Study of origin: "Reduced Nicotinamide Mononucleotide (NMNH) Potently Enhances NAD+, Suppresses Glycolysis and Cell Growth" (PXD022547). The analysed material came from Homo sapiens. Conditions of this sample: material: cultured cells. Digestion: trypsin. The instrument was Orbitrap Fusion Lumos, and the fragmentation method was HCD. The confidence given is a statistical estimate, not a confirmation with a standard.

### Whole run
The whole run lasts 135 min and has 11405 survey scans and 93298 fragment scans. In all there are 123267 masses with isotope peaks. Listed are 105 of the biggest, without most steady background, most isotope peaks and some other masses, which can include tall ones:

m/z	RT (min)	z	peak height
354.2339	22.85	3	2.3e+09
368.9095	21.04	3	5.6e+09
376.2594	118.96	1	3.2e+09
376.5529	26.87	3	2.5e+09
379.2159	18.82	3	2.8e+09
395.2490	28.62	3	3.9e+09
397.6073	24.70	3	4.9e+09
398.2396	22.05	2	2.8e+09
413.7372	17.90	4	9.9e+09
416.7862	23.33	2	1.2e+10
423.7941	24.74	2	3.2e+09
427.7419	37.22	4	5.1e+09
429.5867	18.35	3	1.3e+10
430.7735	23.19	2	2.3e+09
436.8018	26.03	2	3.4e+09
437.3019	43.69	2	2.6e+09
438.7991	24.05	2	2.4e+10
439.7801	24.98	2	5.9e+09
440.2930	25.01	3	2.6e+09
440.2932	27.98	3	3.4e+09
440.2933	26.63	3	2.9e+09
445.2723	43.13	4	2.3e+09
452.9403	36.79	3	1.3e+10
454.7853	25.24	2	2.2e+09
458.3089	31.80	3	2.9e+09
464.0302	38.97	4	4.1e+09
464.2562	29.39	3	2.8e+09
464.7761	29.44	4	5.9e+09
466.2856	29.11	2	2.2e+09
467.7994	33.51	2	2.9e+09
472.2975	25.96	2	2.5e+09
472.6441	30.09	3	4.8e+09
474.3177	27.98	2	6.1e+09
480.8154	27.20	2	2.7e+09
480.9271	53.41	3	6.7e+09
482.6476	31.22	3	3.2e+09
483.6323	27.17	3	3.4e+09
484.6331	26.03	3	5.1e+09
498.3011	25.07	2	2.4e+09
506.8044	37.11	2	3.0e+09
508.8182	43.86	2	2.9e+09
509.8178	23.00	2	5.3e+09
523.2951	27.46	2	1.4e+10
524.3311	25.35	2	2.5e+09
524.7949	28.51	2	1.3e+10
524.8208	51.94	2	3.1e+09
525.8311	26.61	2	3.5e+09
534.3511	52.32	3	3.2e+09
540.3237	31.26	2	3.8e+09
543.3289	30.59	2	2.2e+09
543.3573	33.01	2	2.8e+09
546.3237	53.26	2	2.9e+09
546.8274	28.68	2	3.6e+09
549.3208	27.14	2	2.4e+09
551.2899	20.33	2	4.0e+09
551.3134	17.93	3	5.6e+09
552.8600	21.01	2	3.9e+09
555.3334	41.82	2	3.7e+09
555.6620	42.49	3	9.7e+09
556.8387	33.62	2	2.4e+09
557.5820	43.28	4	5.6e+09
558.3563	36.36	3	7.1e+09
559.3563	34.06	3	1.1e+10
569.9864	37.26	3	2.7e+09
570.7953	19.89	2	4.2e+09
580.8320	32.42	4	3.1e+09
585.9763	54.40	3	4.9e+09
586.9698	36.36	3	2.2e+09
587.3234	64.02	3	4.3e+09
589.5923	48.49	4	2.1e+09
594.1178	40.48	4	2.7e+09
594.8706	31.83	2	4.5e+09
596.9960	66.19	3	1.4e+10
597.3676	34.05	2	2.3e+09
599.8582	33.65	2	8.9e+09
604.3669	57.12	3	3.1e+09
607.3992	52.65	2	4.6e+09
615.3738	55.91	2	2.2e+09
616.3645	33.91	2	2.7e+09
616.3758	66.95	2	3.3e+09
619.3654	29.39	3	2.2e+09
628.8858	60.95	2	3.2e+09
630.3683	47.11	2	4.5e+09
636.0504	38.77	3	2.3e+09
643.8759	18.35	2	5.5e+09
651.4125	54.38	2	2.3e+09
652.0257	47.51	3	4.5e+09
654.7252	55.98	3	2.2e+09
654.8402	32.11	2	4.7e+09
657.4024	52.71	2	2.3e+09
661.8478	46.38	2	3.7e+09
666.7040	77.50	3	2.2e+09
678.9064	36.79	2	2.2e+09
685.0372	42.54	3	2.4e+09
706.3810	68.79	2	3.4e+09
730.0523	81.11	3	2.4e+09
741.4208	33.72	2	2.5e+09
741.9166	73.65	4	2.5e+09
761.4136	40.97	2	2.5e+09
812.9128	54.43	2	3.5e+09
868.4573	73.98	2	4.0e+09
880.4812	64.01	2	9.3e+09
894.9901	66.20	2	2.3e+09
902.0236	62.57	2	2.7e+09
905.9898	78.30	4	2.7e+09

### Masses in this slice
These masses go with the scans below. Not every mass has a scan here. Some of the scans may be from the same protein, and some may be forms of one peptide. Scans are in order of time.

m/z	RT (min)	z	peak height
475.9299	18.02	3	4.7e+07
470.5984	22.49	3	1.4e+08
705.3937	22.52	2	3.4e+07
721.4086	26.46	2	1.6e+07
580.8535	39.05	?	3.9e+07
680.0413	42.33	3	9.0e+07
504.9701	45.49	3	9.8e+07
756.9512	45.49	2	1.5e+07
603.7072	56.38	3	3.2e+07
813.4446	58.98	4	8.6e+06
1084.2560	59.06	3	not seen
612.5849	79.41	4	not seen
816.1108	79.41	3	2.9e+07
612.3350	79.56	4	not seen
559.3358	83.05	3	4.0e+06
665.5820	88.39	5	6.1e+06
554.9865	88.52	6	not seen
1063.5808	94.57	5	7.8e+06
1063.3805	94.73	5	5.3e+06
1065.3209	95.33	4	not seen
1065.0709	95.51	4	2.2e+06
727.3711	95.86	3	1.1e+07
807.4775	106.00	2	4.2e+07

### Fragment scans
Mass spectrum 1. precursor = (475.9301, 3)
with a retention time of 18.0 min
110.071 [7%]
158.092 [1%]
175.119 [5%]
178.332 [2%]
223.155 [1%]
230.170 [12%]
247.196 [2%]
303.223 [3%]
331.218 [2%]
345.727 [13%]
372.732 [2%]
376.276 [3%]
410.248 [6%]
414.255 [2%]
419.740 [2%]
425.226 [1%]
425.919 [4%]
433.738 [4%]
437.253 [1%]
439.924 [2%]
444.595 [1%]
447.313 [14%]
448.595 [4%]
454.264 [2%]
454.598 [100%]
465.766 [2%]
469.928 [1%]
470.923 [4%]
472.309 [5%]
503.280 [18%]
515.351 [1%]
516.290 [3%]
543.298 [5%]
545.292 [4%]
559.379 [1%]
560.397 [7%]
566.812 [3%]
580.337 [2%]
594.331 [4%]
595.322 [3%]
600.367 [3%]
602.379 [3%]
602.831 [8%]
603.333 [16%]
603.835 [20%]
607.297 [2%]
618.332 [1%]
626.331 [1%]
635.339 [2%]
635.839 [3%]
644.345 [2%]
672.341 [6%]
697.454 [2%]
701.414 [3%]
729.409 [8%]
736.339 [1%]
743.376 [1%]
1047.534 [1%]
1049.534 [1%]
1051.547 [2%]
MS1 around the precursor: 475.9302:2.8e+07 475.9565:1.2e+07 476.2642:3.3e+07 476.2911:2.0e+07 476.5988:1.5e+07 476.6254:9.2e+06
Peak assignments:
175.119	y(1) +R
345.727	y(4)++ +ASK[+229.1629]
410.248	y(5)++ +E
331.218	b(1) +[+229.1629]-T
607.297	b(3) +M[+15.9949]E
736.339	b(4) +E
626.331	b(7)++ +ASK[+229.1629]
158.092	y(1)-NH3
515.351	y(2)-NH3
602.379	y(3)-NH3
465.766	y(6)-H2O++
414.255	b(2)-CH4SO
543.298	b(3)-CH4SO
672.341	b(4)-CH4SO
743.376	b(5)-CH4SO
303.223	a(1)
454.598	p-CH4SO+++
469.928	p-H2O+++
230.170	intact tag
Candidate: [+229.1629]-TM[+15.9949]EEASK[+229.1629]R
Certainty: probable
Protein: Glycylpeptide N-tetradecanoyltransferase 1 (NMT1, P30419)

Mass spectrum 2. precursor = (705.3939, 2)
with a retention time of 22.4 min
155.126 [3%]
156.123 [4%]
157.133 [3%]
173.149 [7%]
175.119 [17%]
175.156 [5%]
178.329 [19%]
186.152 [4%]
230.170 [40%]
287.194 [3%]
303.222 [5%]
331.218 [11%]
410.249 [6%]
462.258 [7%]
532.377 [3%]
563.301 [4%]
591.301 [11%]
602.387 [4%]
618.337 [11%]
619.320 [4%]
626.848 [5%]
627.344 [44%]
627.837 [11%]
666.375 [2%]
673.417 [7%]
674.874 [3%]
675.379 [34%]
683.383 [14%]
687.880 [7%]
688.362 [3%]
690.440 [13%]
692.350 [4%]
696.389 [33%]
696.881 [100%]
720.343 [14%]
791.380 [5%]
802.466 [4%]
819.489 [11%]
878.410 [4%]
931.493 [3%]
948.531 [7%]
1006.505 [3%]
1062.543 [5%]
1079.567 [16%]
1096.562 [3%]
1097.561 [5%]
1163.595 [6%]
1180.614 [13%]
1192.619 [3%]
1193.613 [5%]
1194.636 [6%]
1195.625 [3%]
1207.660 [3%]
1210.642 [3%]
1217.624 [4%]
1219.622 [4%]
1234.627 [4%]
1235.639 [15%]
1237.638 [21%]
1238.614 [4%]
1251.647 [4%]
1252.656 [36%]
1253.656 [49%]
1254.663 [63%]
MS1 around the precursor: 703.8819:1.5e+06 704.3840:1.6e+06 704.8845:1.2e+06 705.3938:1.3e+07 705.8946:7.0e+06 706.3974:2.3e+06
Compared with scan 1, the neutral mass is about 16.00 Da lighter. Shared peaks include scan 1's b(1), y(1) and y(5)++. Moved by the same mass, divided by the ion's charge: scan 1's b(3) to 591.301, b(4) to 720.343, b(7)++ to 618.337.
Peak assignments:
175.119	y(1) +R
532.377	y(2) +K[+229.1629]
690.440	y(4) +AS
819.489	y(5) +E
410.249	y(5)++
948.531	y(6) +E
1079.567	y(7) +M
331.218	b(1) +[+229.1629]-T
462.258	b(2) +M
591.301	b(3) +E
720.343	b(4) +E
791.380	b(5) +A
878.410	b(6) +S
618.337	b(7)++ +K[+229.1629]
602.387	y(3)-NH3
673.417	y(4)-NH3
802.466	y(5)-NH3
1062.543	y(7)-NH3
303.222	a(1)
563.301	a(3)
692.350	a(4)
696.389	p-H2O++
696.881	p-NH3++
230.170	intact tag
Candidate: [+229.1629]-TMEEASK[+229.1629]R
Certainty: secure
Protein: Glycylpeptide N-tetradecanoyltransferase 1 (NMT1, P30419)

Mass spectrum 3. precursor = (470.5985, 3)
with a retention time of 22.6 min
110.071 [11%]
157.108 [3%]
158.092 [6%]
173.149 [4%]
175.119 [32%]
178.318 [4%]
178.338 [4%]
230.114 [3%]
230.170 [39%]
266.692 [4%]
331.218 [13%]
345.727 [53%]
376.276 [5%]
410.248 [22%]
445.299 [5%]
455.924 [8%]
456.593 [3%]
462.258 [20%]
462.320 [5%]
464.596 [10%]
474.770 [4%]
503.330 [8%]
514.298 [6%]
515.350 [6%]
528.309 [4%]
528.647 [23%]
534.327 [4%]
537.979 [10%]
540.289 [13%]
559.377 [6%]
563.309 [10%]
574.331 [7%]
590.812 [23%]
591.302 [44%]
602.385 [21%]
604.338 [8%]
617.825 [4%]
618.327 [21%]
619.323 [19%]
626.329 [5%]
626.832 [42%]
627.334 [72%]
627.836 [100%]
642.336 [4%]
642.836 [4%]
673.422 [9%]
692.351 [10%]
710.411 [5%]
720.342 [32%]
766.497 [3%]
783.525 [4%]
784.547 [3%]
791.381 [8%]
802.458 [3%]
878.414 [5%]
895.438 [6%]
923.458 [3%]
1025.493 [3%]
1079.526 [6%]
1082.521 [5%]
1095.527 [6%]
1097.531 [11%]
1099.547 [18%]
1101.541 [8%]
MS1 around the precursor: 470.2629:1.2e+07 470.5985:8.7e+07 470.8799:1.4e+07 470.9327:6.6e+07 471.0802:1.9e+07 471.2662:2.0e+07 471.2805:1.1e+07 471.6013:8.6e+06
Same neutral mass as scan 2, in a different charge state and at about the same time. The peaks in common include that scan's b(1), b(2), b(3), b(4), b(5), b(6), y(1) and y(5)++.
Peak assignments:
175.119	y(1) +R
266.692	y(2)++ +K[+229.1629]
345.727	y(4)++ +AS
410.248	y(5)++ +E
474.770	y(6)++ +E
540.289	y(7)++ +M
331.218	b(1) +[+229.1629]-T
462.258	b(2) +M
591.302	b(3) +E
720.342	b(4) +E
791.381	b(5) +A
878.414	b(6) +S
157.108	y(1)-H2O
158.092	y(1)-NH3
515.350	y(2)-NH3
602.385	y(3)-NH3
673.422	y(4)-NH3
802.458	y(5)-NH3
563.309	a(3)
692.351	a(4)
464.596	p-H2O+++
230.170	intact tag
Candidate: [+229.1629]-TMEEASK[+229.1629]R
Certainty: secure
Protein: Glycylpeptide N-tetradecanoyltransferase 1 (NMT1, P30419)

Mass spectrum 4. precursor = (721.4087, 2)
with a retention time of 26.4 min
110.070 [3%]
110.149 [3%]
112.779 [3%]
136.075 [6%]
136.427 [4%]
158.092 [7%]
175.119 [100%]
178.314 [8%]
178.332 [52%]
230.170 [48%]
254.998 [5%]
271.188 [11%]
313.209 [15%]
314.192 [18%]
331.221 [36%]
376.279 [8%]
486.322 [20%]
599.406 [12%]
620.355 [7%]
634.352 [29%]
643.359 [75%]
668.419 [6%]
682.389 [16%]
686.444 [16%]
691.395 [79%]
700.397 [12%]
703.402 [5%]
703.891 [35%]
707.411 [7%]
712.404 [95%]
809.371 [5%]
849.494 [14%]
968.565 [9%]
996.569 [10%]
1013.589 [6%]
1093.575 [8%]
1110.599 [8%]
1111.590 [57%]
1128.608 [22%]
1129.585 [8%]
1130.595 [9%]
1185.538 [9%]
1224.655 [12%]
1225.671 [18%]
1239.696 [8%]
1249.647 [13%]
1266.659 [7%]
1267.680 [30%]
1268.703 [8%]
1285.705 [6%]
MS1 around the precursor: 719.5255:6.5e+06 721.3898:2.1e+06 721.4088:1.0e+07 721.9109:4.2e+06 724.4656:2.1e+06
Peak assignments:
175.119	y(1) +R
331.221	y(2) +R
486.322	b(2) +K[+229.1629]Q
599.406	b(3) +L
686.444	b(4) +S
849.494	b(5) +Y
996.569	b(6) +F
1111.590	b(7) +D
1267.680	b(8) +R
634.352	b(8)++
158.092	y(1)-NH3
313.209	y(2)-H2O
314.192	y(2)-NH3
668.419	b(4)-H2O
1093.575	b(7)-H2O
1239.696	a(8)
712.404	p-H2O++
136.075	imm. Y
230.170	intact tag
Candidate: K[+229.1629]QLSYFDRR
Certainty: probable
Protein: Tight junction protein 1 (TJP1, Q07157)

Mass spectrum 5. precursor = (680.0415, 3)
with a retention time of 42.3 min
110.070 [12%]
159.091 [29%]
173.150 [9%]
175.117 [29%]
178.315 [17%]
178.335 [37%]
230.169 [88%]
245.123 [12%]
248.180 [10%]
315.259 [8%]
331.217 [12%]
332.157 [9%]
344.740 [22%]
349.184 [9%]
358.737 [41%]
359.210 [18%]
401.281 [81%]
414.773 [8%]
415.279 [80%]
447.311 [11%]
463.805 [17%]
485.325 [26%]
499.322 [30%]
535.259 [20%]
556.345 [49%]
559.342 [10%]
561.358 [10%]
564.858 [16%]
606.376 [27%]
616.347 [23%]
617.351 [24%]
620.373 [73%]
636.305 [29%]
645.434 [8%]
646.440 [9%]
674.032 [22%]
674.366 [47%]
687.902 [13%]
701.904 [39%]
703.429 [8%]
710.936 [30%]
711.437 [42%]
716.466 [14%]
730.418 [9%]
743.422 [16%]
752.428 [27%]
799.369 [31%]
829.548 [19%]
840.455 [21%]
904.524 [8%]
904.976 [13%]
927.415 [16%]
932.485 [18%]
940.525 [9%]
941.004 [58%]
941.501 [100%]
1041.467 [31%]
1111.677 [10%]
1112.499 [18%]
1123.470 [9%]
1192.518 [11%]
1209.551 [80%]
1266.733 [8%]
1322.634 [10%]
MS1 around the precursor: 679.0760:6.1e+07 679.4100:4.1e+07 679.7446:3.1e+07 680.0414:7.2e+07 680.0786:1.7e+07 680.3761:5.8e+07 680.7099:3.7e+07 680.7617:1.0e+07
Peak assignments:
175.117	y(1) +R
349.184	y(3) +SS
535.259	y(4) +W
636.305	y(5) +T
799.369	y(6) +Y
1041.467	y(8) +NQ
1112.499	y(9) +A
1209.551	y(10) +P
1322.634	y(11) +L
840.455	y(12)++ +K[+229.1629]
359.210	b(1) +[+229.1629]-E
716.466	b(2) +K[+229.1629]
358.737	b(2)++
829.548	b(3) +L
415.279	b(3)++
463.805	b(4)++ +P
499.322	b(5)++ +A
1111.677	b(6) +N
556.345	b(6)++
620.373	b(7)++ +Q
701.904	b(8)++ +Y
752.428	b(9)++ +T
245.123	y(2)-NH3
332.157	y(3)-NH3
743.422	b(9)-H2O++
331.217	a(1)
674.032	p-H2O+++
674.366	p-NH3+++
159.091	imm. W
230.169	intact tag
Candidate: [+229.1629]-EK[+229.1629]LPANQYTWSSR
Certainty: secure
Protein: Tripeptidyl-peptidase 2 (TPP2, P29144)

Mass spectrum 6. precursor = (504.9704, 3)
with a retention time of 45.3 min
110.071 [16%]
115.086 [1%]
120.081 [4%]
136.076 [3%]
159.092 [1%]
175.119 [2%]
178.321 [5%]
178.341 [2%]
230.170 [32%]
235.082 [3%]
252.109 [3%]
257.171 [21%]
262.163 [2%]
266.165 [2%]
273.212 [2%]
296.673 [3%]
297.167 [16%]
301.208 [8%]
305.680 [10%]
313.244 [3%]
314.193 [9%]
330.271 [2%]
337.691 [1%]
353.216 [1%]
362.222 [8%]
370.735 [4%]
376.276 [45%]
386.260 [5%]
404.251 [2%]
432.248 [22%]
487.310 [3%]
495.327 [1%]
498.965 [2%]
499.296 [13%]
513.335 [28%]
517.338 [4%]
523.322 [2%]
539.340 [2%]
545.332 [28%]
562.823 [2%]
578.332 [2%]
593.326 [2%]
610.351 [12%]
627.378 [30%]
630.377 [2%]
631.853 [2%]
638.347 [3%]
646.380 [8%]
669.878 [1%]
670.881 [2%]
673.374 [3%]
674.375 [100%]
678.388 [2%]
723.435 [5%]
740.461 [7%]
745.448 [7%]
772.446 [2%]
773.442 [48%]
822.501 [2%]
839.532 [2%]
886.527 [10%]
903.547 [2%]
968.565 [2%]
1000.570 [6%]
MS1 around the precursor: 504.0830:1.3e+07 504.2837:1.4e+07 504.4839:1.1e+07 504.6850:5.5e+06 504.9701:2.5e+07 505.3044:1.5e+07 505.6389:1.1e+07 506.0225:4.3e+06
Peak assignments:
376.276	y(1) +K[+229.1629]
513.335	y(2) +H
257.171	y(2)++
627.378	y(3) +N
314.193	y(3)++
740.461	y(4) +I
370.735	y(4)++
839.532	y(5) +V
968.565	y(6) +E
301.208	b(1) +[+229.1629]-A
432.248	b(2) +M
545.332	b(3) +I
674.375	b(4) +E
773.442	b(5) +V
886.527	b(6) +I
1000.570	b(7) +N
495.327	y(2)-H2O
610.351	y(3)-NH3
305.680	y(3)-NH3++
723.435	y(4)-NH3
362.222	y(4)-NH3++
822.501	y(5)-NH3
273.212	a(1)
404.251	a(2)
517.338	a(3)
646.380	a(4)
745.448	a(5)
498.965	p-H2O+++
499.296	p-NH3+++
252.109	internal NH
110.071	imm. H
230.170	intact tag
Candidate: [+229.1629]-AMIEVINHK[+229.1629]
Certainty: secure
Protein: Tripeptidyl-peptidase 2 (TPP2, P29144)

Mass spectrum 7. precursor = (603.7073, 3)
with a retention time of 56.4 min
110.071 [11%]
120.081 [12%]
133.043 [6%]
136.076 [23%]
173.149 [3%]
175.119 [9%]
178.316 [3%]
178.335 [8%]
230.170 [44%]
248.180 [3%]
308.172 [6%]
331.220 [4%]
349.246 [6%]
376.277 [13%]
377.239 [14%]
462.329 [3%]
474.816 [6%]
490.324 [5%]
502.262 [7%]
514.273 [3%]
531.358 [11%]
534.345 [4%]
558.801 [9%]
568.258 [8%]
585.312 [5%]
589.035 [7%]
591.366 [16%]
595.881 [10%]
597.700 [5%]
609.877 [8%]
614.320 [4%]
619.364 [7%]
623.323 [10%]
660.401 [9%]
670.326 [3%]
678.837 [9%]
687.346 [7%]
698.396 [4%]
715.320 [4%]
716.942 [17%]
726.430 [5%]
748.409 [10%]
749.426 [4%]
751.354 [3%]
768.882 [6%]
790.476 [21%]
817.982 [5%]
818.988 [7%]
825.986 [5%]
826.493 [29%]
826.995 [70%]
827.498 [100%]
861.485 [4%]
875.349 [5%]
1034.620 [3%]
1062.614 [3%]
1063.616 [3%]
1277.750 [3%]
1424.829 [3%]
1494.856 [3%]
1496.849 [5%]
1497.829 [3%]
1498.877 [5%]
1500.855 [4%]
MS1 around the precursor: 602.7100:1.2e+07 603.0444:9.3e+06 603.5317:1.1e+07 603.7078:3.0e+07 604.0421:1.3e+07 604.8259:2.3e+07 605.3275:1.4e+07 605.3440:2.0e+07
Peak assignments:
376.277	y(1) +K[+229.1629]
534.345	y(3) +GT
591.366	y(4) +G
474.816	y(5)++ +K[+229.1629]
531.358	y(6)++ +L
595.881	y(7)++ +E
660.401	y(8)++ +E
716.942	y(9)++ +I
377.239	b(1) +[+229.1629]-F
490.324	b(2) +I
619.364	b(3) +E
748.409	b(4) +E
861.485	b(5) +L
609.877	b(6)++ +K[+229.1629]
349.246	a(1)
462.329	a(2)
597.700	p-H2O+++
120.081	imm. F
230.170	intact tag
Candidate: [+229.1629]-FIEELK[+229.1629]GGTK[+229.1629]
Certainty: secure
Protein: Protein OS-9 (OS9, Q13438)

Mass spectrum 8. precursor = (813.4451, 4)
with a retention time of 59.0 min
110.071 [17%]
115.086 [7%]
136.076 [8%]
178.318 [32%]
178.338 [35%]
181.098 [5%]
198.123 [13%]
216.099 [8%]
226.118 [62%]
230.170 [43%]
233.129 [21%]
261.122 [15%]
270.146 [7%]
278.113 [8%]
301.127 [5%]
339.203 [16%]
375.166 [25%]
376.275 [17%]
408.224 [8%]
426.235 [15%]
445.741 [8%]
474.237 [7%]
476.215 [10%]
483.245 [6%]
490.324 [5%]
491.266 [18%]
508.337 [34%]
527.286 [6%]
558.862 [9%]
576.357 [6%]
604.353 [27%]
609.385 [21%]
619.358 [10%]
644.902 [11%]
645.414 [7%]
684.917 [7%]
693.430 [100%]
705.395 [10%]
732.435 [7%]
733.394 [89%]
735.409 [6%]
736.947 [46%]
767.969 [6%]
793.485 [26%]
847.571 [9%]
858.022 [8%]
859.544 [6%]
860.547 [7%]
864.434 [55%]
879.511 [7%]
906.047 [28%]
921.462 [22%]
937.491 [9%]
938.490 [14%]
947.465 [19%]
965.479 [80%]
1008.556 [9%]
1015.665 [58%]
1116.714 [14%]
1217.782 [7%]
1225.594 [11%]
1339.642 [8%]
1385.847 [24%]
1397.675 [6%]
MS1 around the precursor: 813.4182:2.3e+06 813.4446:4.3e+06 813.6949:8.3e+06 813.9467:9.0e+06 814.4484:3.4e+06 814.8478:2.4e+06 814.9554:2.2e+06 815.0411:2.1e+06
Peak assignments:
376.275	y(1) +K[+229.1629]
847.571	y(3) +NK[+229.1629]
1015.665	y(5) +PA
508.337	y(5)++
1116.714	y(6) +T
558.862	y(6)++
609.385	y(7)++ +T
644.902	y(8)++ +A
1385.847	y(9) +P
693.430	y(9)++
736.947	y(10)++ +S
793.485	y(11)++ +L
906.047	y(13)++ +PQ
491.266	b(3) +[+229.1629]-SSS
604.353	b(4) +L
733.394	b(5) +E
864.434	b(6) +M
965.479	b(7) +T
1225.594	b(9) +PY
1339.642	b(10) +N
684.917	y(9)-NH3++
947.465	b(7)-H2O
576.357	a(4)
705.395	a(5)
937.491	a(7)
198.123	internal PQ-CO
216.099	internal NT
226.118	internal PQ
233.129	internal PY-CO
261.122	internal PY
270.146	internal PAT
278.113	internal YN
339.203	internal PQL
375.166	internal PYN
426.235	internal PQLS
476.215	internal TPYN
136.076	imm. Y
230.170	intact tag
Candidate: [+229.1629]-SSSLEMTPYNTPQLSPATTPANK[+229.1629]K[+229.1629]
Certainty: secure
Protein: GTPase-activating protein and VPS9 domain-containing protein 1 (GAPVD1, Q14C86)

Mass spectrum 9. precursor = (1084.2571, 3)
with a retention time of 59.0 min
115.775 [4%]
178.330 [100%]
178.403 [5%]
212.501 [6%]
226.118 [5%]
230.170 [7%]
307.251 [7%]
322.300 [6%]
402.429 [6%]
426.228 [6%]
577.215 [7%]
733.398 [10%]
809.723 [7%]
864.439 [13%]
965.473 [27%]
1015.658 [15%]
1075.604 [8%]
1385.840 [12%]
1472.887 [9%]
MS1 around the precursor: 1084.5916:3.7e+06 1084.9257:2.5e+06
The same neutral mass as scan 8, in a different charge state and at about the same time. The peaks in common include that scan's b(5), b(6), b(7), y(5) and y(9).
Peak assignments:
1015.658	y(5)
1385.840	y(9)
1472.887	y(10) +S
733.398	b(5)
864.439	b(6) +M
965.473	b(7) +T
230.170	intact tag
Candidate: [+229.1629]-SSSLEMTPYNTPQLSPATTPANK[+229.1629]K[+229.1629]
Certainty: probable
Protein: GTPase-activating protein and VPS9 domain-containing protein 1 (GAPVD1, Q14C86)

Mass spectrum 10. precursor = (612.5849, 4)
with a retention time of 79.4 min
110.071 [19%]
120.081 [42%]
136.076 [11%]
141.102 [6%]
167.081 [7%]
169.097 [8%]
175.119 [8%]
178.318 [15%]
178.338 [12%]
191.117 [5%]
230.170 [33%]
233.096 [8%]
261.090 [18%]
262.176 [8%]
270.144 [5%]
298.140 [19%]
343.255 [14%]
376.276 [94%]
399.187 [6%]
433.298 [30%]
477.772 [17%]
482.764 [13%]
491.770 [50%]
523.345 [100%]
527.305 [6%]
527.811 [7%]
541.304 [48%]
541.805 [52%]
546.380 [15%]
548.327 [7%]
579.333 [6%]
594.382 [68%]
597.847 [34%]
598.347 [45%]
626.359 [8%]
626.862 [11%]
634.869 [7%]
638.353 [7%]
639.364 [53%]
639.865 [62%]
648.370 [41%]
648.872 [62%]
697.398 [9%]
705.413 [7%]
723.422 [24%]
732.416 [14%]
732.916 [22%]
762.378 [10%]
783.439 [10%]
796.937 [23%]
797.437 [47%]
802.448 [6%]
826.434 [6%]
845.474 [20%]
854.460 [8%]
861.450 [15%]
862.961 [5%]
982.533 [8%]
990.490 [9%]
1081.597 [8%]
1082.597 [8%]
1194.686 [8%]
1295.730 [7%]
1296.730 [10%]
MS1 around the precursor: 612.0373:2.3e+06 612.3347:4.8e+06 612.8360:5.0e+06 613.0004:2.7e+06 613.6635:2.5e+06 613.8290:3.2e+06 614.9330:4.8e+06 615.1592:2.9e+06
Peak assignments:
376.276	y(1) +K[+229.1629]
523.345	y(2) +F
262.176	y(2)++
594.382	y(3) +A
723.422	y(4) +E
854.460	y(5) +M
343.255	b(1) +[+229.1629]-L
845.474	b(6)
982.533	b(7) +H
491.770	b(7)++
1081.597	b(8) +V
541.304	b(8)++
1194.686	b(9) +L
597.847	b(9)++
1295.730	b(10) +T
648.370	b(10)++
732.416	b(12)++ +PA
796.937	b(13)++ +E
705.413	y(4)-H2O
482.764	b(7)-H2O++
639.364	b(10)-H2O++
141.102	internal PA-CO
169.097	internal PA
233.096	internal EM-CO
261.090	internal EM
270.144	internal TPA
298.140	internal PAE
399.187	internal TPAE
110.071	imm. H
120.081	imm. F
230.170	intact tag
541.805	b(8)++ iso1
598.347	b(9)++ iso1
639.865	b(10)-H2O++ iso1
648.872	b(10)++ iso1
732.916	b(12)++ iso1
797.437	b(13)++ iso1
1082.597	b(8) iso1
1296.730	b(10) iso1
Candidate: [+229.1629]-LPNFGSHVLTPAEMEAFK[+229.1629] with an M+1 precursor
Certainty: secure
Protein: GTPase-activating protein and VPS9 domain-containing protein 1 (GAPVD1, Q14C86)

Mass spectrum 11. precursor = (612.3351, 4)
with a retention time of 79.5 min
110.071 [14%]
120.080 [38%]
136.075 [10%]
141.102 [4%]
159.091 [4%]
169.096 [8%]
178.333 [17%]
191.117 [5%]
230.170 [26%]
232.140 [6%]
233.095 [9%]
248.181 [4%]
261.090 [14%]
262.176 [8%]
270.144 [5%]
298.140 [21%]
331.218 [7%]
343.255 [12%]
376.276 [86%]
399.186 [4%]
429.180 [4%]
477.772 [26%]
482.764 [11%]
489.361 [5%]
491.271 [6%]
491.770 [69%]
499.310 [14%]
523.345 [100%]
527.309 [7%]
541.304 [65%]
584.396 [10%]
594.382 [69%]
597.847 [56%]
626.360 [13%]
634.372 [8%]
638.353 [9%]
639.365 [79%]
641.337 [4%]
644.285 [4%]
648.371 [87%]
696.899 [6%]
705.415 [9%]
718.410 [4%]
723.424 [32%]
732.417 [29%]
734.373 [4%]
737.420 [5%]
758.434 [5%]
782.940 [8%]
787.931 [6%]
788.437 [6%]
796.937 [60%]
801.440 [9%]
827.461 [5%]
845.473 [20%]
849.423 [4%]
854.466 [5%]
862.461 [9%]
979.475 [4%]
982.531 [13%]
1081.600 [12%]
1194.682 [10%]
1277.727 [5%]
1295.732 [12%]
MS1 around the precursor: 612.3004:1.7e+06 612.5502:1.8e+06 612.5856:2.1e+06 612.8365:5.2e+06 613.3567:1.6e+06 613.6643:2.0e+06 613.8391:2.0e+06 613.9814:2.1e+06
Peak assignments:
376.276	y(1) +K[+229.1629]
523.345	y(2) +F
262.176	y(2)++
594.382	y(3) +A
723.424	y(4) +E
854.466	y(5) +M
801.440	y(12)++
343.255	b(1) +[+229.1629]-L
758.434	b(5)
845.473	b(6) +S
982.531	b(7) +H
491.770	b(7)++
1081.600	b(8) +V
541.304	b(8)++
1194.682	b(9) +L
597.847	b(9)++
1295.732	b(10) +T
648.371	b(10)++
696.899	b(11)++ +P
732.417	b(12)++ +A
796.937	b(13)++ +E
862.461	b(14)++ +M
705.415	y(4)-H2O
827.461	b(6)-H2O
482.764	b(7)-H2O++
1277.727	b(10)-H2O
639.365	b(10)-H2O++
787.931	b(13)-H2O++
141.102	internal PA-CO
169.096	internal PA
233.095	internal EM-CO
261.090	internal EM
270.144	internal TPA
298.140	internal PAE
399.186	internal TPAE
429.180	internal PAEM
110.071	imm. H
120.080	imm. F
230.170	intact tag
788.437	b(13)-H2O++ iso1
Candidate: [+229.1629]-LPNFGSHVLTPAEMEAFK[+229.1629]
Certainty: secure
Protein: GTPase-activating protein and VPS9 domain-containing protein 1 (GAPVD1, Q14C86)

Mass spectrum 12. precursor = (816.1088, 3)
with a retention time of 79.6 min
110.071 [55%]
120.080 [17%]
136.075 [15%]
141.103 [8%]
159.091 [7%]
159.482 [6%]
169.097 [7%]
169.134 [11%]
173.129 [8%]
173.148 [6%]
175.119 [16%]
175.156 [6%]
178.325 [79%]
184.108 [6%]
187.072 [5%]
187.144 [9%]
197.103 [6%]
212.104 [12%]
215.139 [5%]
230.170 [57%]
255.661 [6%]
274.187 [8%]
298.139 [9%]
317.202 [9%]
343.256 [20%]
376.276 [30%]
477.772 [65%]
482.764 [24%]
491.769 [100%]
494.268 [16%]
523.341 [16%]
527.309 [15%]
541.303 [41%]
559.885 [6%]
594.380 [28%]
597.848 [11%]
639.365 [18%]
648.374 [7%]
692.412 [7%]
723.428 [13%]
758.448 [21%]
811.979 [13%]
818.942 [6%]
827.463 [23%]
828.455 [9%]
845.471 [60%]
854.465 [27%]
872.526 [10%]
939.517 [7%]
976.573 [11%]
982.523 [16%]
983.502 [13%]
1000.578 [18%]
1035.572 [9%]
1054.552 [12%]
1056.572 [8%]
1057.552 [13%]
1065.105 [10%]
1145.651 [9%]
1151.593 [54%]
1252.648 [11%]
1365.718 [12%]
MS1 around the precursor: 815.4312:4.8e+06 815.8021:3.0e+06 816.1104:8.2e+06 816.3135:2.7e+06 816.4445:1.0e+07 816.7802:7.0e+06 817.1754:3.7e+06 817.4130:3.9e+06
The same neutral mass as scan 11, at another charge and at about the same time. Shared peaks include that scan's b(8)++, b(9)++, b(10)++, y(1), y(2), y(3), y(4) and y(5).
Peak assignments:
376.276	y(1) +K[+229.1629]
523.341	y(2) +F
594.380	y(3) +A
723.428	y(4) +E
854.465	y(5) +M
983.502	y(6) +E
1054.552	y(7) +A
1151.593	y(8) +P
1252.648	y(9) +T
1365.718	y(10) +L
343.256	b(1) +[+229.1629]-L
758.448	b(5)
845.471	b(6) +S
982.523	b(7) +H
491.769	b(7)++
541.303	b(8)++ +V
597.848	b(9)++ +L
648.374	b(10)++ +T
827.463	b(6)-H2O
828.455	b(6)-NH3
482.764	b(7)-H2O++
639.365	b(10)-H2O++
141.103	internal PA-CO
169.097	internal PA
184.108	internal PN-CO
187.144	internal LT-CO
212.104	internal PN
215.139	internal LT
298.139	internal PAE
110.071	imm. H
120.080	imm. F
230.170	intact tag
Candidate: [+229.1629]-LPNFGSHVLTPAEMEAFK[+229.1629]
Certainty: secure
Protein: GTPase-activating protein and VPS9 domain-containing protein 1 (GAPVD1, Q14C86)

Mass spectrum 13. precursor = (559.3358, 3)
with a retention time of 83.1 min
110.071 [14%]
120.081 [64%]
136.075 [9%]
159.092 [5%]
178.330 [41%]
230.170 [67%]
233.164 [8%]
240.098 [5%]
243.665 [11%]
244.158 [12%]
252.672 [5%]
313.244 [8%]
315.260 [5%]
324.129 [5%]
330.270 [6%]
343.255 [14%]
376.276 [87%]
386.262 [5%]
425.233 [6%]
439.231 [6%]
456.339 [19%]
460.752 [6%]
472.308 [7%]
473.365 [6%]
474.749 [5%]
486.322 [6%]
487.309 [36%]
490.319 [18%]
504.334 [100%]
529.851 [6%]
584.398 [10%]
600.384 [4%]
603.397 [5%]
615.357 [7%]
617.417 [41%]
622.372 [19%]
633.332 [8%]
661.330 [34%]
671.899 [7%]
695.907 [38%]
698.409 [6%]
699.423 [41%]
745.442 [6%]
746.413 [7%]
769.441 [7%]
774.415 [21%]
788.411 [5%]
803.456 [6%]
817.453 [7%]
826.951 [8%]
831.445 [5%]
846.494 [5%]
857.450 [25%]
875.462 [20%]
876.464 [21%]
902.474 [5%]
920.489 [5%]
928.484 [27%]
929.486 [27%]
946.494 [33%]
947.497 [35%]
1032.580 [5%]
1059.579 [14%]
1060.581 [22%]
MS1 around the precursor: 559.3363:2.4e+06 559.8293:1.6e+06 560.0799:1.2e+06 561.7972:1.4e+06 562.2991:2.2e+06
Peak assignments:
376.276	y(1) +K[+229.1629]
504.334	y(2) +Q
252.672	y(2)++
617.417	y(3) +L
846.494	y(5) +DN
1059.579	b(5)
486.322	y(2)-H2O
487.309	y(2)-NH3
244.158	y(2)-NH3++
600.384	y(3)-NH3
230.170	intact tag
Candidate: [+229.1629]-EK[+229.1629]NDNLQK[+229.1629]
Certainty: uncertain
Protein: Coiled-coil domain-containing protein 144A (CCDC144A, A2RUR9) (or a close relative), if the peptide is right

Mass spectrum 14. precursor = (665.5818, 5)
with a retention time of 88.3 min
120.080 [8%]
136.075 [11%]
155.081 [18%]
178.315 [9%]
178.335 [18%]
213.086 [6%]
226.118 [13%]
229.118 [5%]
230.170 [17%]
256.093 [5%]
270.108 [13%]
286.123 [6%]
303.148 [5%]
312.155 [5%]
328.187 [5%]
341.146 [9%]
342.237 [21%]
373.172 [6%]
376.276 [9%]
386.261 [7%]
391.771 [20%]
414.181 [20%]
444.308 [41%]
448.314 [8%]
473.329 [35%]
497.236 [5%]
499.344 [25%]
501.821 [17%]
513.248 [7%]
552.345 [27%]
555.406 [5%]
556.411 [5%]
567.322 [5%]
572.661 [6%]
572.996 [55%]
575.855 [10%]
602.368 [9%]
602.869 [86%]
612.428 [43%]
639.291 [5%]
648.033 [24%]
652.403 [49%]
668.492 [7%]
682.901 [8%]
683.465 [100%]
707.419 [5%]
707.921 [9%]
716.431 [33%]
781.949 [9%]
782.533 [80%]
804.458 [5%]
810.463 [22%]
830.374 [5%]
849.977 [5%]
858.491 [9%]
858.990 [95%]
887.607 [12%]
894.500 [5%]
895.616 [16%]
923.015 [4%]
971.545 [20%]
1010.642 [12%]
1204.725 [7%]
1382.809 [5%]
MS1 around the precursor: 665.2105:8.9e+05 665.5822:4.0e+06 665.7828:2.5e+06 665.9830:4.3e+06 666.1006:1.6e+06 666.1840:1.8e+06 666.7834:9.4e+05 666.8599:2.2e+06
Peak assignments:
376.276	y(1) +K[+229.1629]
473.329	y(2) +P
887.607	y(4) +GK[+229.1629]
444.308	y(4)++
501.821	y(5)++ +D
552.345	y(6)++ +T
1204.725	y(7) +T
602.869	y(7)++
652.403	y(8)++ +V
716.431	y(9)++ +Q
781.949	y(10)++ +M
810.463	y(11)++ +G
858.990	y(12)++ +P
572.996	y(12)+++
894.500	y(13)++ +A
923.015	y(14)++ +G
971.545	y(15)++ +P
648.033	y(15)+++
386.261	b(2) +[+229.1629]-GV
499.344	b(3) +L
612.428	b(4) +I
683.465	b(5) +A
782.533	b(6) +V
895.616	b(7) +L
1010.642	b(8) +D
1382.809	b(12)
707.921	y(9)-NH3++
849.977	y(12)-H2O++
155.081	internal PG
213.086	internal DP
226.118	internal PGA
229.118	internal LD
270.108	internal DPG
286.123	internal PGM
312.155	internal VDP
328.187	internal VLD
341.146	internal DPGA
373.172	internal DTGV
414.181	internal PGMQ
513.248	internal PGMQV
230.170	intact tag
Candidate: [+229.1629]-GVLIAVLDTGVDPGAPGMQVTTDGK[+229.1629]PK[+229.1629]
Certainty: secure
Protein: Tripeptidyl-peptidase 2 (TPP2, P29144)

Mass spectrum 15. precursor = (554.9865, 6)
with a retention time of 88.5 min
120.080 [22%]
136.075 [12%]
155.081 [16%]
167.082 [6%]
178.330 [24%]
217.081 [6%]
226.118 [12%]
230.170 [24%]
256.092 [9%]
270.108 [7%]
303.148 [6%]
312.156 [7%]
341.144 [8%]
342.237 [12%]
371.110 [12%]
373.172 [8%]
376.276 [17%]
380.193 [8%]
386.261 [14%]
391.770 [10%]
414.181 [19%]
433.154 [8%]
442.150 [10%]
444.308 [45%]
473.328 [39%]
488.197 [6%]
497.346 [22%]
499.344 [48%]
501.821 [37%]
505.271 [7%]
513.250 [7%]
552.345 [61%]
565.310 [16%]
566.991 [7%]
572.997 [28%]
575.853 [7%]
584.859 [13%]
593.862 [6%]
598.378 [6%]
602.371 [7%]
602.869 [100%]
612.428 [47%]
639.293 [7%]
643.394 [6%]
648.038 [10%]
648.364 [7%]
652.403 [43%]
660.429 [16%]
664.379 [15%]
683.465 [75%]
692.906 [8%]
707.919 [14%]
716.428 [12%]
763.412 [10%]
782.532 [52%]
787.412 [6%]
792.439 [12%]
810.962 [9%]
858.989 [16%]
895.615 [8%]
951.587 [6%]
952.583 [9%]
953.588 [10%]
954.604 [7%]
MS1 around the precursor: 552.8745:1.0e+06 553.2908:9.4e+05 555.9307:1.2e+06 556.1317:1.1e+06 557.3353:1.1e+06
Peak assignments:
376.276	y(1) +K[+229.1629]
473.328	y(2) +P
444.308	y(4)++ +GK[+229.1629]
501.821	y(5)++ +D
552.345	y(6)++ +T
602.869	y(7)++ +T
652.403	y(8)++ +V
716.428	y(9)++ +Q
858.989	y(12)++ +PGM
572.997	y(12)+++
648.038	y(15)+++ +PGA
386.261	b(2) +[+229.1629]-GV
499.344	b(3) +L
612.428	b(4) +I
683.465	b(5) +A
782.532	b(6) +V
895.615	b(7) +L
593.862	y(7)-H2O++
643.394	y(8)-H2O++
707.919	y(9)-NH3++
155.081	internal PG
217.081	internal DT
226.118	internal PGA
270.108	internal DPG
312.156	internal VDP
341.144	internal DPGA
373.172	internal DTGV
380.193	internal PGAPG
414.181	internal PGMQ
513.250	internal PGMQV
230.170	intact tag
Candidate: [+229.1629]-GVLIAVLDTGVDPGAPGMQVTTDGK[+229.1629]PK[+229.1629] with an M+1 precursor
Certainty: secure
Protein: Tripeptidyl-peptidase 2 (TPP2, P29144)

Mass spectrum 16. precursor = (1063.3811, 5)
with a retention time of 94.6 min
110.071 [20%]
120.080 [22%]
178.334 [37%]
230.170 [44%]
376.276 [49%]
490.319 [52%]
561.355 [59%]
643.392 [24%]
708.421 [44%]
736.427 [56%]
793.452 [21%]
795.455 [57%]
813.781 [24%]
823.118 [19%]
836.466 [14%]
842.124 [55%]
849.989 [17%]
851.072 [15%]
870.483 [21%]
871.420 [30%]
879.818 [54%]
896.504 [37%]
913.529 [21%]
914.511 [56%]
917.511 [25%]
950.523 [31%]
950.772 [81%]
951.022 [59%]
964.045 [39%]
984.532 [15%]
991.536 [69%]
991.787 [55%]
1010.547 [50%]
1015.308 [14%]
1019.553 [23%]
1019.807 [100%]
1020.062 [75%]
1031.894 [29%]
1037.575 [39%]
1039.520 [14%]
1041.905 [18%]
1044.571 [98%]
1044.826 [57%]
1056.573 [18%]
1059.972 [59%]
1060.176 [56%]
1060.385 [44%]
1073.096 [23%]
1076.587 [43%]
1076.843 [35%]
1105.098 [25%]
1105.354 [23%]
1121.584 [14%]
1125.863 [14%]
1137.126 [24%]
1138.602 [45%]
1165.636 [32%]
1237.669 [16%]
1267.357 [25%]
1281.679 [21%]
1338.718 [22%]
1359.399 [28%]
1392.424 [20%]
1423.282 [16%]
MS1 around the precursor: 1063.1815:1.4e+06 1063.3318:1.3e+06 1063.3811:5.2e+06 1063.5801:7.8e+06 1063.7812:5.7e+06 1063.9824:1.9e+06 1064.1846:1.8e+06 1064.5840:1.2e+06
Peak assignments:
376.276	y(1) +K[+229.1629]
490.319	y(2) +N
561.355	y(3) +A
708.421	y(4) +F
795.455	y(5) +S
896.504	y(6) +T
1010.547	y(7) +N
1138.602	y(8) +Q
1237.669	y(9) +V
1281.679	y(18)++
1423.282	y(21)++ +GII
1056.573	y(24)+++ +QGH
643.392	b(8)++
736.427	b(10)++ +AD
793.452	b(11)++ +N
849.989	b(12)++ +I
914.511	b(13)++ +E
964.045	b(14)++ +V
1037.575	b(15)++ +F
1073.096	b(16)++ +A
1137.126	b(17)++ +Q
1165.636	b(18)++ +G
823.118	b(19)+++ +H
842.124	b(20)+++ +G
879.818	b(21)+++ +I
917.511	b(22)+++ +I
1121.584	y(8)-NH3
110.071	imm. H
120.080	imm. F
230.170	intact tag
Candidate: [+229.1629]-ALENTAVK[+229.1629]ADNIEVFAQGHGIIQVDK[+229.1629]AYDYLVQNTSFANK[+229.1629] with an M+1 precursor
Certainty: secure
Protein: Tripeptidyl-peptidase 2 (TPP2, P29144)

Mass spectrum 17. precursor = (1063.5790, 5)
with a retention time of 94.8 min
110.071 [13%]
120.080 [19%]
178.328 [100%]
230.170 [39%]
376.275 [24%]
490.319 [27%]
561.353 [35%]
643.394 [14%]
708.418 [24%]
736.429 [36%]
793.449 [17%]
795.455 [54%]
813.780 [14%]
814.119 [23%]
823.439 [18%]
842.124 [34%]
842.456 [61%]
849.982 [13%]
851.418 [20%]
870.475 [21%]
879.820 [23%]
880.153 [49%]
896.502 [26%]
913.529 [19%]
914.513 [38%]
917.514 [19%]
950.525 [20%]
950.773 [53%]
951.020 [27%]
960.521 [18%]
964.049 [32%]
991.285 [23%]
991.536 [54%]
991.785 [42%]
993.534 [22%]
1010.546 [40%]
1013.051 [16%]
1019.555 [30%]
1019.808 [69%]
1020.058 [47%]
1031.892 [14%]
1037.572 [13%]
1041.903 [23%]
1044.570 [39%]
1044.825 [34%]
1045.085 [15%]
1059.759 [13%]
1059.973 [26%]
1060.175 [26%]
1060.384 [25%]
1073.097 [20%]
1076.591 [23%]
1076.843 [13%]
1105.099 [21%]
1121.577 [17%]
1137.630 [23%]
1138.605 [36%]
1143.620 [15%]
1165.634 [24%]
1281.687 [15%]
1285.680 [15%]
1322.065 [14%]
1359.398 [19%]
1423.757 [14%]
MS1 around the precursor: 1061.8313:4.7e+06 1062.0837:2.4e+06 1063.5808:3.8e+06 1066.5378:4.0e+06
Peak assignments:
376.275	y(1) +K[+229.1629]
490.319	y(2) +N
561.353	y(3) +A
708.418	y(4) +F
795.455	y(5) +S
896.502	y(6) +T
1010.546	y(7) +N
1138.605	y(8) +Q
1281.687	y(18)++
643.394	b(8)++
736.429	b(10)++ +AD
793.449	b(11)++ +N
849.982	b(12)++ +I
914.513	b(13)++ +E
964.049	b(14)++ +V
1037.572	b(15)++ +F
1073.097	b(16)++ +A
1165.634	b(18)++ +QG
842.124	b(20)+++ +HG
879.820	b(21)+++ +I
917.514	b(22)+++ +I
1121.577	y(8)-NH3
1059.759	p-NH3^5
110.071	imm. H
120.080	imm. F
230.170	intact tag
842.456	b(20)+++ iso1
880.153	b(21)+++ iso1
Candidate: [+229.1629]-ALENTAVK[+229.1629]ADNIEVFAQGHGIIQVDK[+229.1629]AYDYLVQNTSFANK[+229.1629] with an M+2 precursor
Certainty: favoured
Next best: [+229.1629]-ALENTAVK[+229.1629]ADNIEVFAQGHGIIQ[+0.9840]VDK[+229.1629]AYDYLVQNTSFANK[+229.1629] with an M+1 precursor (outside chance); [+229.1629]-ALENTAVK[+229.1629]ADNIEVFAQ[+0.9840]GHGIIQVDK[+229.1629]AYDYLVQNTSFANK[+229.1629] with an M+1 precursor (outside chance)
The 1 Da shift has two readings: isotope or deamidation.
Protein: Tripeptidyl-peptidase 2 (TPP2, P29144)

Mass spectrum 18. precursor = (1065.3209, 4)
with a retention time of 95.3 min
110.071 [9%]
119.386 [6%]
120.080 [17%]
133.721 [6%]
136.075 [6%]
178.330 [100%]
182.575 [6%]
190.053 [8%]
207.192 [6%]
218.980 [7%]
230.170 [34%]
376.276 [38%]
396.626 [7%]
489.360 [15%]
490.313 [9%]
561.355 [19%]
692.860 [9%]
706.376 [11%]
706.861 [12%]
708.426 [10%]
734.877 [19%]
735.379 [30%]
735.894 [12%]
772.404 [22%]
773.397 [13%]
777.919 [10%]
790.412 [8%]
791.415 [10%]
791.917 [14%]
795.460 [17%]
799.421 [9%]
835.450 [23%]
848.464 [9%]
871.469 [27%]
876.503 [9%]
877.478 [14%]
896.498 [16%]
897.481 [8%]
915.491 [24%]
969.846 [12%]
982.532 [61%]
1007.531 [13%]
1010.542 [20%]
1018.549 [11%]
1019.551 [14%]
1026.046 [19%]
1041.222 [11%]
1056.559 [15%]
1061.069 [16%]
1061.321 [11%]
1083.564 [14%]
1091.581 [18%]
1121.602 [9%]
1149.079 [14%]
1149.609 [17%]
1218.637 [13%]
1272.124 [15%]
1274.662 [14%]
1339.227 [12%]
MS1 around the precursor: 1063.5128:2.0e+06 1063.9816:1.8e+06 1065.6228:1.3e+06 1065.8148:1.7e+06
Peak assignments:
376.276	y(1) +K[+229.1629]
490.313	y(2) +N
561.355	y(3) +A
708.426	y(4) +F
795.460	y(5) +S
896.498	y(6) +T
1010.542	y(7) +N
1056.559	y(24)+++
772.404	b(5)
871.469	b(6) +V
1018.549	b(7) +F
1274.662	b(10) +AQG
734.877	b(12)++ +HG
791.415	b(13)++ +I
110.071	imm. H
120.080	imm. F
136.075	imm. Y
230.170	intact tag
735.379	b(12)++ iso1
791.917	b(13)++ iso1
1019.551	b(7) iso1
Candidate: [+229.1629]-ADNIEVFAQGHGIIQVDK[+229.1629]AYDYLVQNTSFANK[+229.1629] with an M+2 precursor
Certainty: probable
Protein: Tripeptidyl-peptidase 2 (TPP2, P29144)

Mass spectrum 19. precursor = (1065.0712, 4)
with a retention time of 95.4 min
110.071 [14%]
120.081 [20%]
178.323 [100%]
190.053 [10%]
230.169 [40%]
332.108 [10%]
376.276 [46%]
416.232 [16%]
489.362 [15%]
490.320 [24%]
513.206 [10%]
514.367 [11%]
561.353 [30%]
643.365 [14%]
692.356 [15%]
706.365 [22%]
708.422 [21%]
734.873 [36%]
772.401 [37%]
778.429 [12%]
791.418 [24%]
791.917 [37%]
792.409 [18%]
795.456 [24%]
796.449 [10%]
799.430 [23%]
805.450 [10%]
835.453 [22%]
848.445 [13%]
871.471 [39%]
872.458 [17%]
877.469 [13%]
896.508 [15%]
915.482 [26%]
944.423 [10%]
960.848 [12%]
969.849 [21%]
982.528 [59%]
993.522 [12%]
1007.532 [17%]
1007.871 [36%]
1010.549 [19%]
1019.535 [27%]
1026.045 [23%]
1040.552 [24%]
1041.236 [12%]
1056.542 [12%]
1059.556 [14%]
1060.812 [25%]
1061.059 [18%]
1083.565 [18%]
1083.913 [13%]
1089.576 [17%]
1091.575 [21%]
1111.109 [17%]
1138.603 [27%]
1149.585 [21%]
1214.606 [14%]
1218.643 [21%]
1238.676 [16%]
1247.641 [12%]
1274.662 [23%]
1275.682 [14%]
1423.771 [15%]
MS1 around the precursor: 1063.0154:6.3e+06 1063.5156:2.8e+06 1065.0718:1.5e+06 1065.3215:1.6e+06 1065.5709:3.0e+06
Peak assignments:
376.276	y(1) +K[+229.1629]
490.320	y(2) +N
561.353	y(3) +A
708.422	y(4) +F
795.456	y(5) +S
896.508	y(6) +T
1010.549	y(7) +N
1138.603	y(8) +Q
416.232	b(2) +[+229.1629]-AD
643.365	b(4) +NI
772.401	b(5) +E
871.471	b(6) +V
1089.576	b(8) +FA
1274.662	b(10) +QG
706.365	b(11)++ +H
734.873	b(12)++ +G
791.418	b(13)++ +I
778.429	y(5)-NH3
993.522	y(7)-NH3
110.071	imm. H
120.081	imm. F
230.169	intact tag
791.917	b(13)++ iso1
Candidate: [+229.1629]-ADNIEVFAQGHGIIQVDK[+229.1629]AYDYLVQNTSFANK[+229.1629] with an M+1 precursor
Certainty: probable
Protein: Tripeptidyl-peptidase 2 (TPP2, P29144)

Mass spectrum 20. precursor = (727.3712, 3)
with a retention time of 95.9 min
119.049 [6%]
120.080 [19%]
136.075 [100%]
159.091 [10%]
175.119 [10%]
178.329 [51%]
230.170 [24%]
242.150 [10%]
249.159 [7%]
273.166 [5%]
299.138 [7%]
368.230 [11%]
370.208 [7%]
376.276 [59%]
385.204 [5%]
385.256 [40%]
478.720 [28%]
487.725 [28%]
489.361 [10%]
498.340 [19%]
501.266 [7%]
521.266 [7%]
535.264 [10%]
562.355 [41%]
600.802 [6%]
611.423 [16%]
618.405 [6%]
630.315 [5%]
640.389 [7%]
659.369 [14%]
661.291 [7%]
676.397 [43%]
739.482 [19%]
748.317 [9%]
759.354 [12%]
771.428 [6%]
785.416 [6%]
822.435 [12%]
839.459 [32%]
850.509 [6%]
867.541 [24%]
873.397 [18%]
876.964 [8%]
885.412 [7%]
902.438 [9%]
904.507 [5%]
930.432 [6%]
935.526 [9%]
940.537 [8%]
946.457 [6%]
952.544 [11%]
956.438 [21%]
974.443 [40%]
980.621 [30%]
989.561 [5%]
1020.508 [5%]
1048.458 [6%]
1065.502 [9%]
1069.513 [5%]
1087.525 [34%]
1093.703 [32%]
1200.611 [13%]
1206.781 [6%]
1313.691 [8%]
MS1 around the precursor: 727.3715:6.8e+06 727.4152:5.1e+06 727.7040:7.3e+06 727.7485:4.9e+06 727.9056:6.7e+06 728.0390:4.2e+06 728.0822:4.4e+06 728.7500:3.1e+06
Peak assignments:
376.276	y(1) +K[+229.1629]
562.355	y(2) +W
676.397	y(3) +N
839.459	y(4) +Y
952.544	y(5) +L
661.291	b(7)
902.438	b(9) +LQ
1065.502	b(10) +Y
273.166	y(2)-NH3++
659.369	y(3)-NH3
822.435	y(4)-NH3
935.526	y(5)-NH3
885.412	b(9)-NH3
120.080	imm. F
136.075	imm. Y
159.091	imm. W
230.170	intact tag
Candidate: FGIGDGNLQYYLYNWK[+229.1629]
Certainty: secure
Protein: Glycylpeptide N-tetradecanoyltransferase 1 (NMT1, P30419)

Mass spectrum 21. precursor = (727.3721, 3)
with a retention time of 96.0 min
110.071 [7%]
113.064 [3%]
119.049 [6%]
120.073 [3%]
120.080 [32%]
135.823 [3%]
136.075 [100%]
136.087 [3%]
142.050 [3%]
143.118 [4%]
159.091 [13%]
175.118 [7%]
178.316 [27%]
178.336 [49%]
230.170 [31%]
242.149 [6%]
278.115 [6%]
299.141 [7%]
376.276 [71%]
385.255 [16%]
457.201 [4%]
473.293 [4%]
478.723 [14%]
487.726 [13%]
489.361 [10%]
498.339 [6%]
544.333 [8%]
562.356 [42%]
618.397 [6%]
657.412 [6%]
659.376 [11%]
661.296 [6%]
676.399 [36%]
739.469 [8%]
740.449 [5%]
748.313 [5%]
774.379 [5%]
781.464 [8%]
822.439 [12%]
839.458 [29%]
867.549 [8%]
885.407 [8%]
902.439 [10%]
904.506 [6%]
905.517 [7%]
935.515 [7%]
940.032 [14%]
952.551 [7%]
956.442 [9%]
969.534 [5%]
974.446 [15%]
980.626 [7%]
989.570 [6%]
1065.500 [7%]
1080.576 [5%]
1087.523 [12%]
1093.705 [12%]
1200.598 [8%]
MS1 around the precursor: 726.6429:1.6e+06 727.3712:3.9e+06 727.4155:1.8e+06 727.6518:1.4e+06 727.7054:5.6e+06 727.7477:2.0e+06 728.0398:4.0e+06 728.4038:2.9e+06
The same precursor as scan 20 and at about the same time. The peaks in common include that scan's b(7), b(9), b(10), y(1), y(2), y(3), y(4) and y(5).
Peak assignments:
376.276	y(1) +K[+229.1629]
562.356	y(2) +W
676.399	y(3) +N
839.458	y(4) +Y
952.551	y(5) +L
661.296	b(7)
774.379	b(8) +L
902.439	b(9) +Q
1065.500	b(10) +Y
659.376	y(3)-NH3
822.439	y(4)-NH3
935.515	y(5)-NH3
885.407	b(9)-NH3
242.149	internal LQ
278.115	internal YN
120.080	imm. F
136.075	imm. Y
159.091	imm. W
230.170	intact tag
Candidate: FGIGDGNLQYYLYNWK[+229.1629]
Certainty: secure
Protein: Glycylpeptide N-tetradecanoyltransferase 1 (NMT1, P30419)

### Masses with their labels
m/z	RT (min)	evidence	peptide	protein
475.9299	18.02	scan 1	[+229.1629]-TM[+15.9949]EEASK[+229.1629]R	NMT1
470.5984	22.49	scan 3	[+229.1629]-TMEEASK[+229.1629]R	NMT1
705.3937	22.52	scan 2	[+229.1629]-TMEEASK[+229.1629]R	NMT1
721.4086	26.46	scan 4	K[+229.1629]QLSYFDRR	TJP1
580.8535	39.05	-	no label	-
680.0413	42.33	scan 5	[+229.1629]-EK[+229.1629]LPANQYTWSSR	TPP2
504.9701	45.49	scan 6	[+229.1629]-AMIEVINHK[+229.1629]	TPP2
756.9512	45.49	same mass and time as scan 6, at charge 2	[+229.1629]-AMIEVINHK[+229.1629]	TPP2
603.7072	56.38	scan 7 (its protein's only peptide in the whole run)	[+229.1629]-FIEELK[+229.1629]GGTK[+229.1629]	OS9 (rests on one peptide)
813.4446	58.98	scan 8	[+229.1629]-SSSLEMTPYNTPQLSPATTPANK[+229.1629]K[+229.1629]	GAPVD1
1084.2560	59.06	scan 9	[+229.1629]-SSSLEMTPYNTPQLSPATTPANK[+229.1629]K[+229.1629]	GAPVD1
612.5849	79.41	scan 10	[+229.1629]-LPNFGSHVLTPAEMEAFK[+229.1629] with an M+1 precursor	GAPVD1
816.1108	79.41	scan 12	[+229.1629]-LPNFGSHVLTPAEMEAFK[+229.1629]	GAPVD1
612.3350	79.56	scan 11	[+229.1629]-LPNFGSHVLTPAEMEAFK[+229.1629]	GAPVD1
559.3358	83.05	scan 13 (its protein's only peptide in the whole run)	[+229.1629]-EK[+229.1629]NDNLQK[+229.1629] (uncertain)	CCDC144A (or a close relative), if the peptide is right (rests on one peptide)
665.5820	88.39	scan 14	[+229.1629]-GVLIAVLDTGVDPGAPGMQVTTDGK[+229.1629]PK[+229.1629]	TPP2
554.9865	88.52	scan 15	[+229.1629]-GVLIAVLDTGVDPGAPGMQVTTDGK[+229.1629]PK[+229.1629] with an M+1 precursor	TPP2
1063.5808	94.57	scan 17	[+229.1629]-ALENTAVK[+229.1629]ADNIEVFAQGHGIIQVDK[+229.1629]AYDYLVQNTSFANK[+229.1629] with an M+2 precursor (uncertain)	TPP2
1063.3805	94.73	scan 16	[+229.1629]-ALENTAVK[+229.1629]ADNIEVFAQGHGIIQVDK[+229.1629]AYDYLVQNTSFANK[+229.1629] with an M+1 precursor	TPP2
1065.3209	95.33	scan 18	[+229.1629]-ADNIEVFAQGHGIIQVDK[+229.1629]AYDYLVQNTSFANK[+229.1629] with an M+2 precursor	TPP2
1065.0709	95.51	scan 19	[+229.1629]-ADNIEVFAQGHGIIQVDK[+229.1629]AYDYLVQNTSFANK[+229.1629] with an M+1 precursor	TPP2
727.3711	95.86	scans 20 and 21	FGIGDGNLQYYLYNWK[+229.1629]	NMT1
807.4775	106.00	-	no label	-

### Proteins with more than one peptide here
- Scans 1, 2, 3, 20 and 21: 2 peptides of Glycylpeptide N-tetradecanoyltransferase 1 (NMT1, P30419). These scans cover residues 108-115 and 467-482 of its 496 residues.
- Scans 5, 6, 14, 15, 16, 17, 18 and 19: 5 peptides of Tripeptidyl-peptidase 2 (TPP2, P29144). These scans cover residues 37-63, 313-321, 400-412 and 481-520 of its 1249 residues.
- Scans 8, 9, 10, 11 and 12: 2 peptides of GTPase-activating protein and VPS9 domain-containing protein 1 (GAPVD1, Q14C86). These scans cover residues 452-475 and 871-888 of its 1478 residues.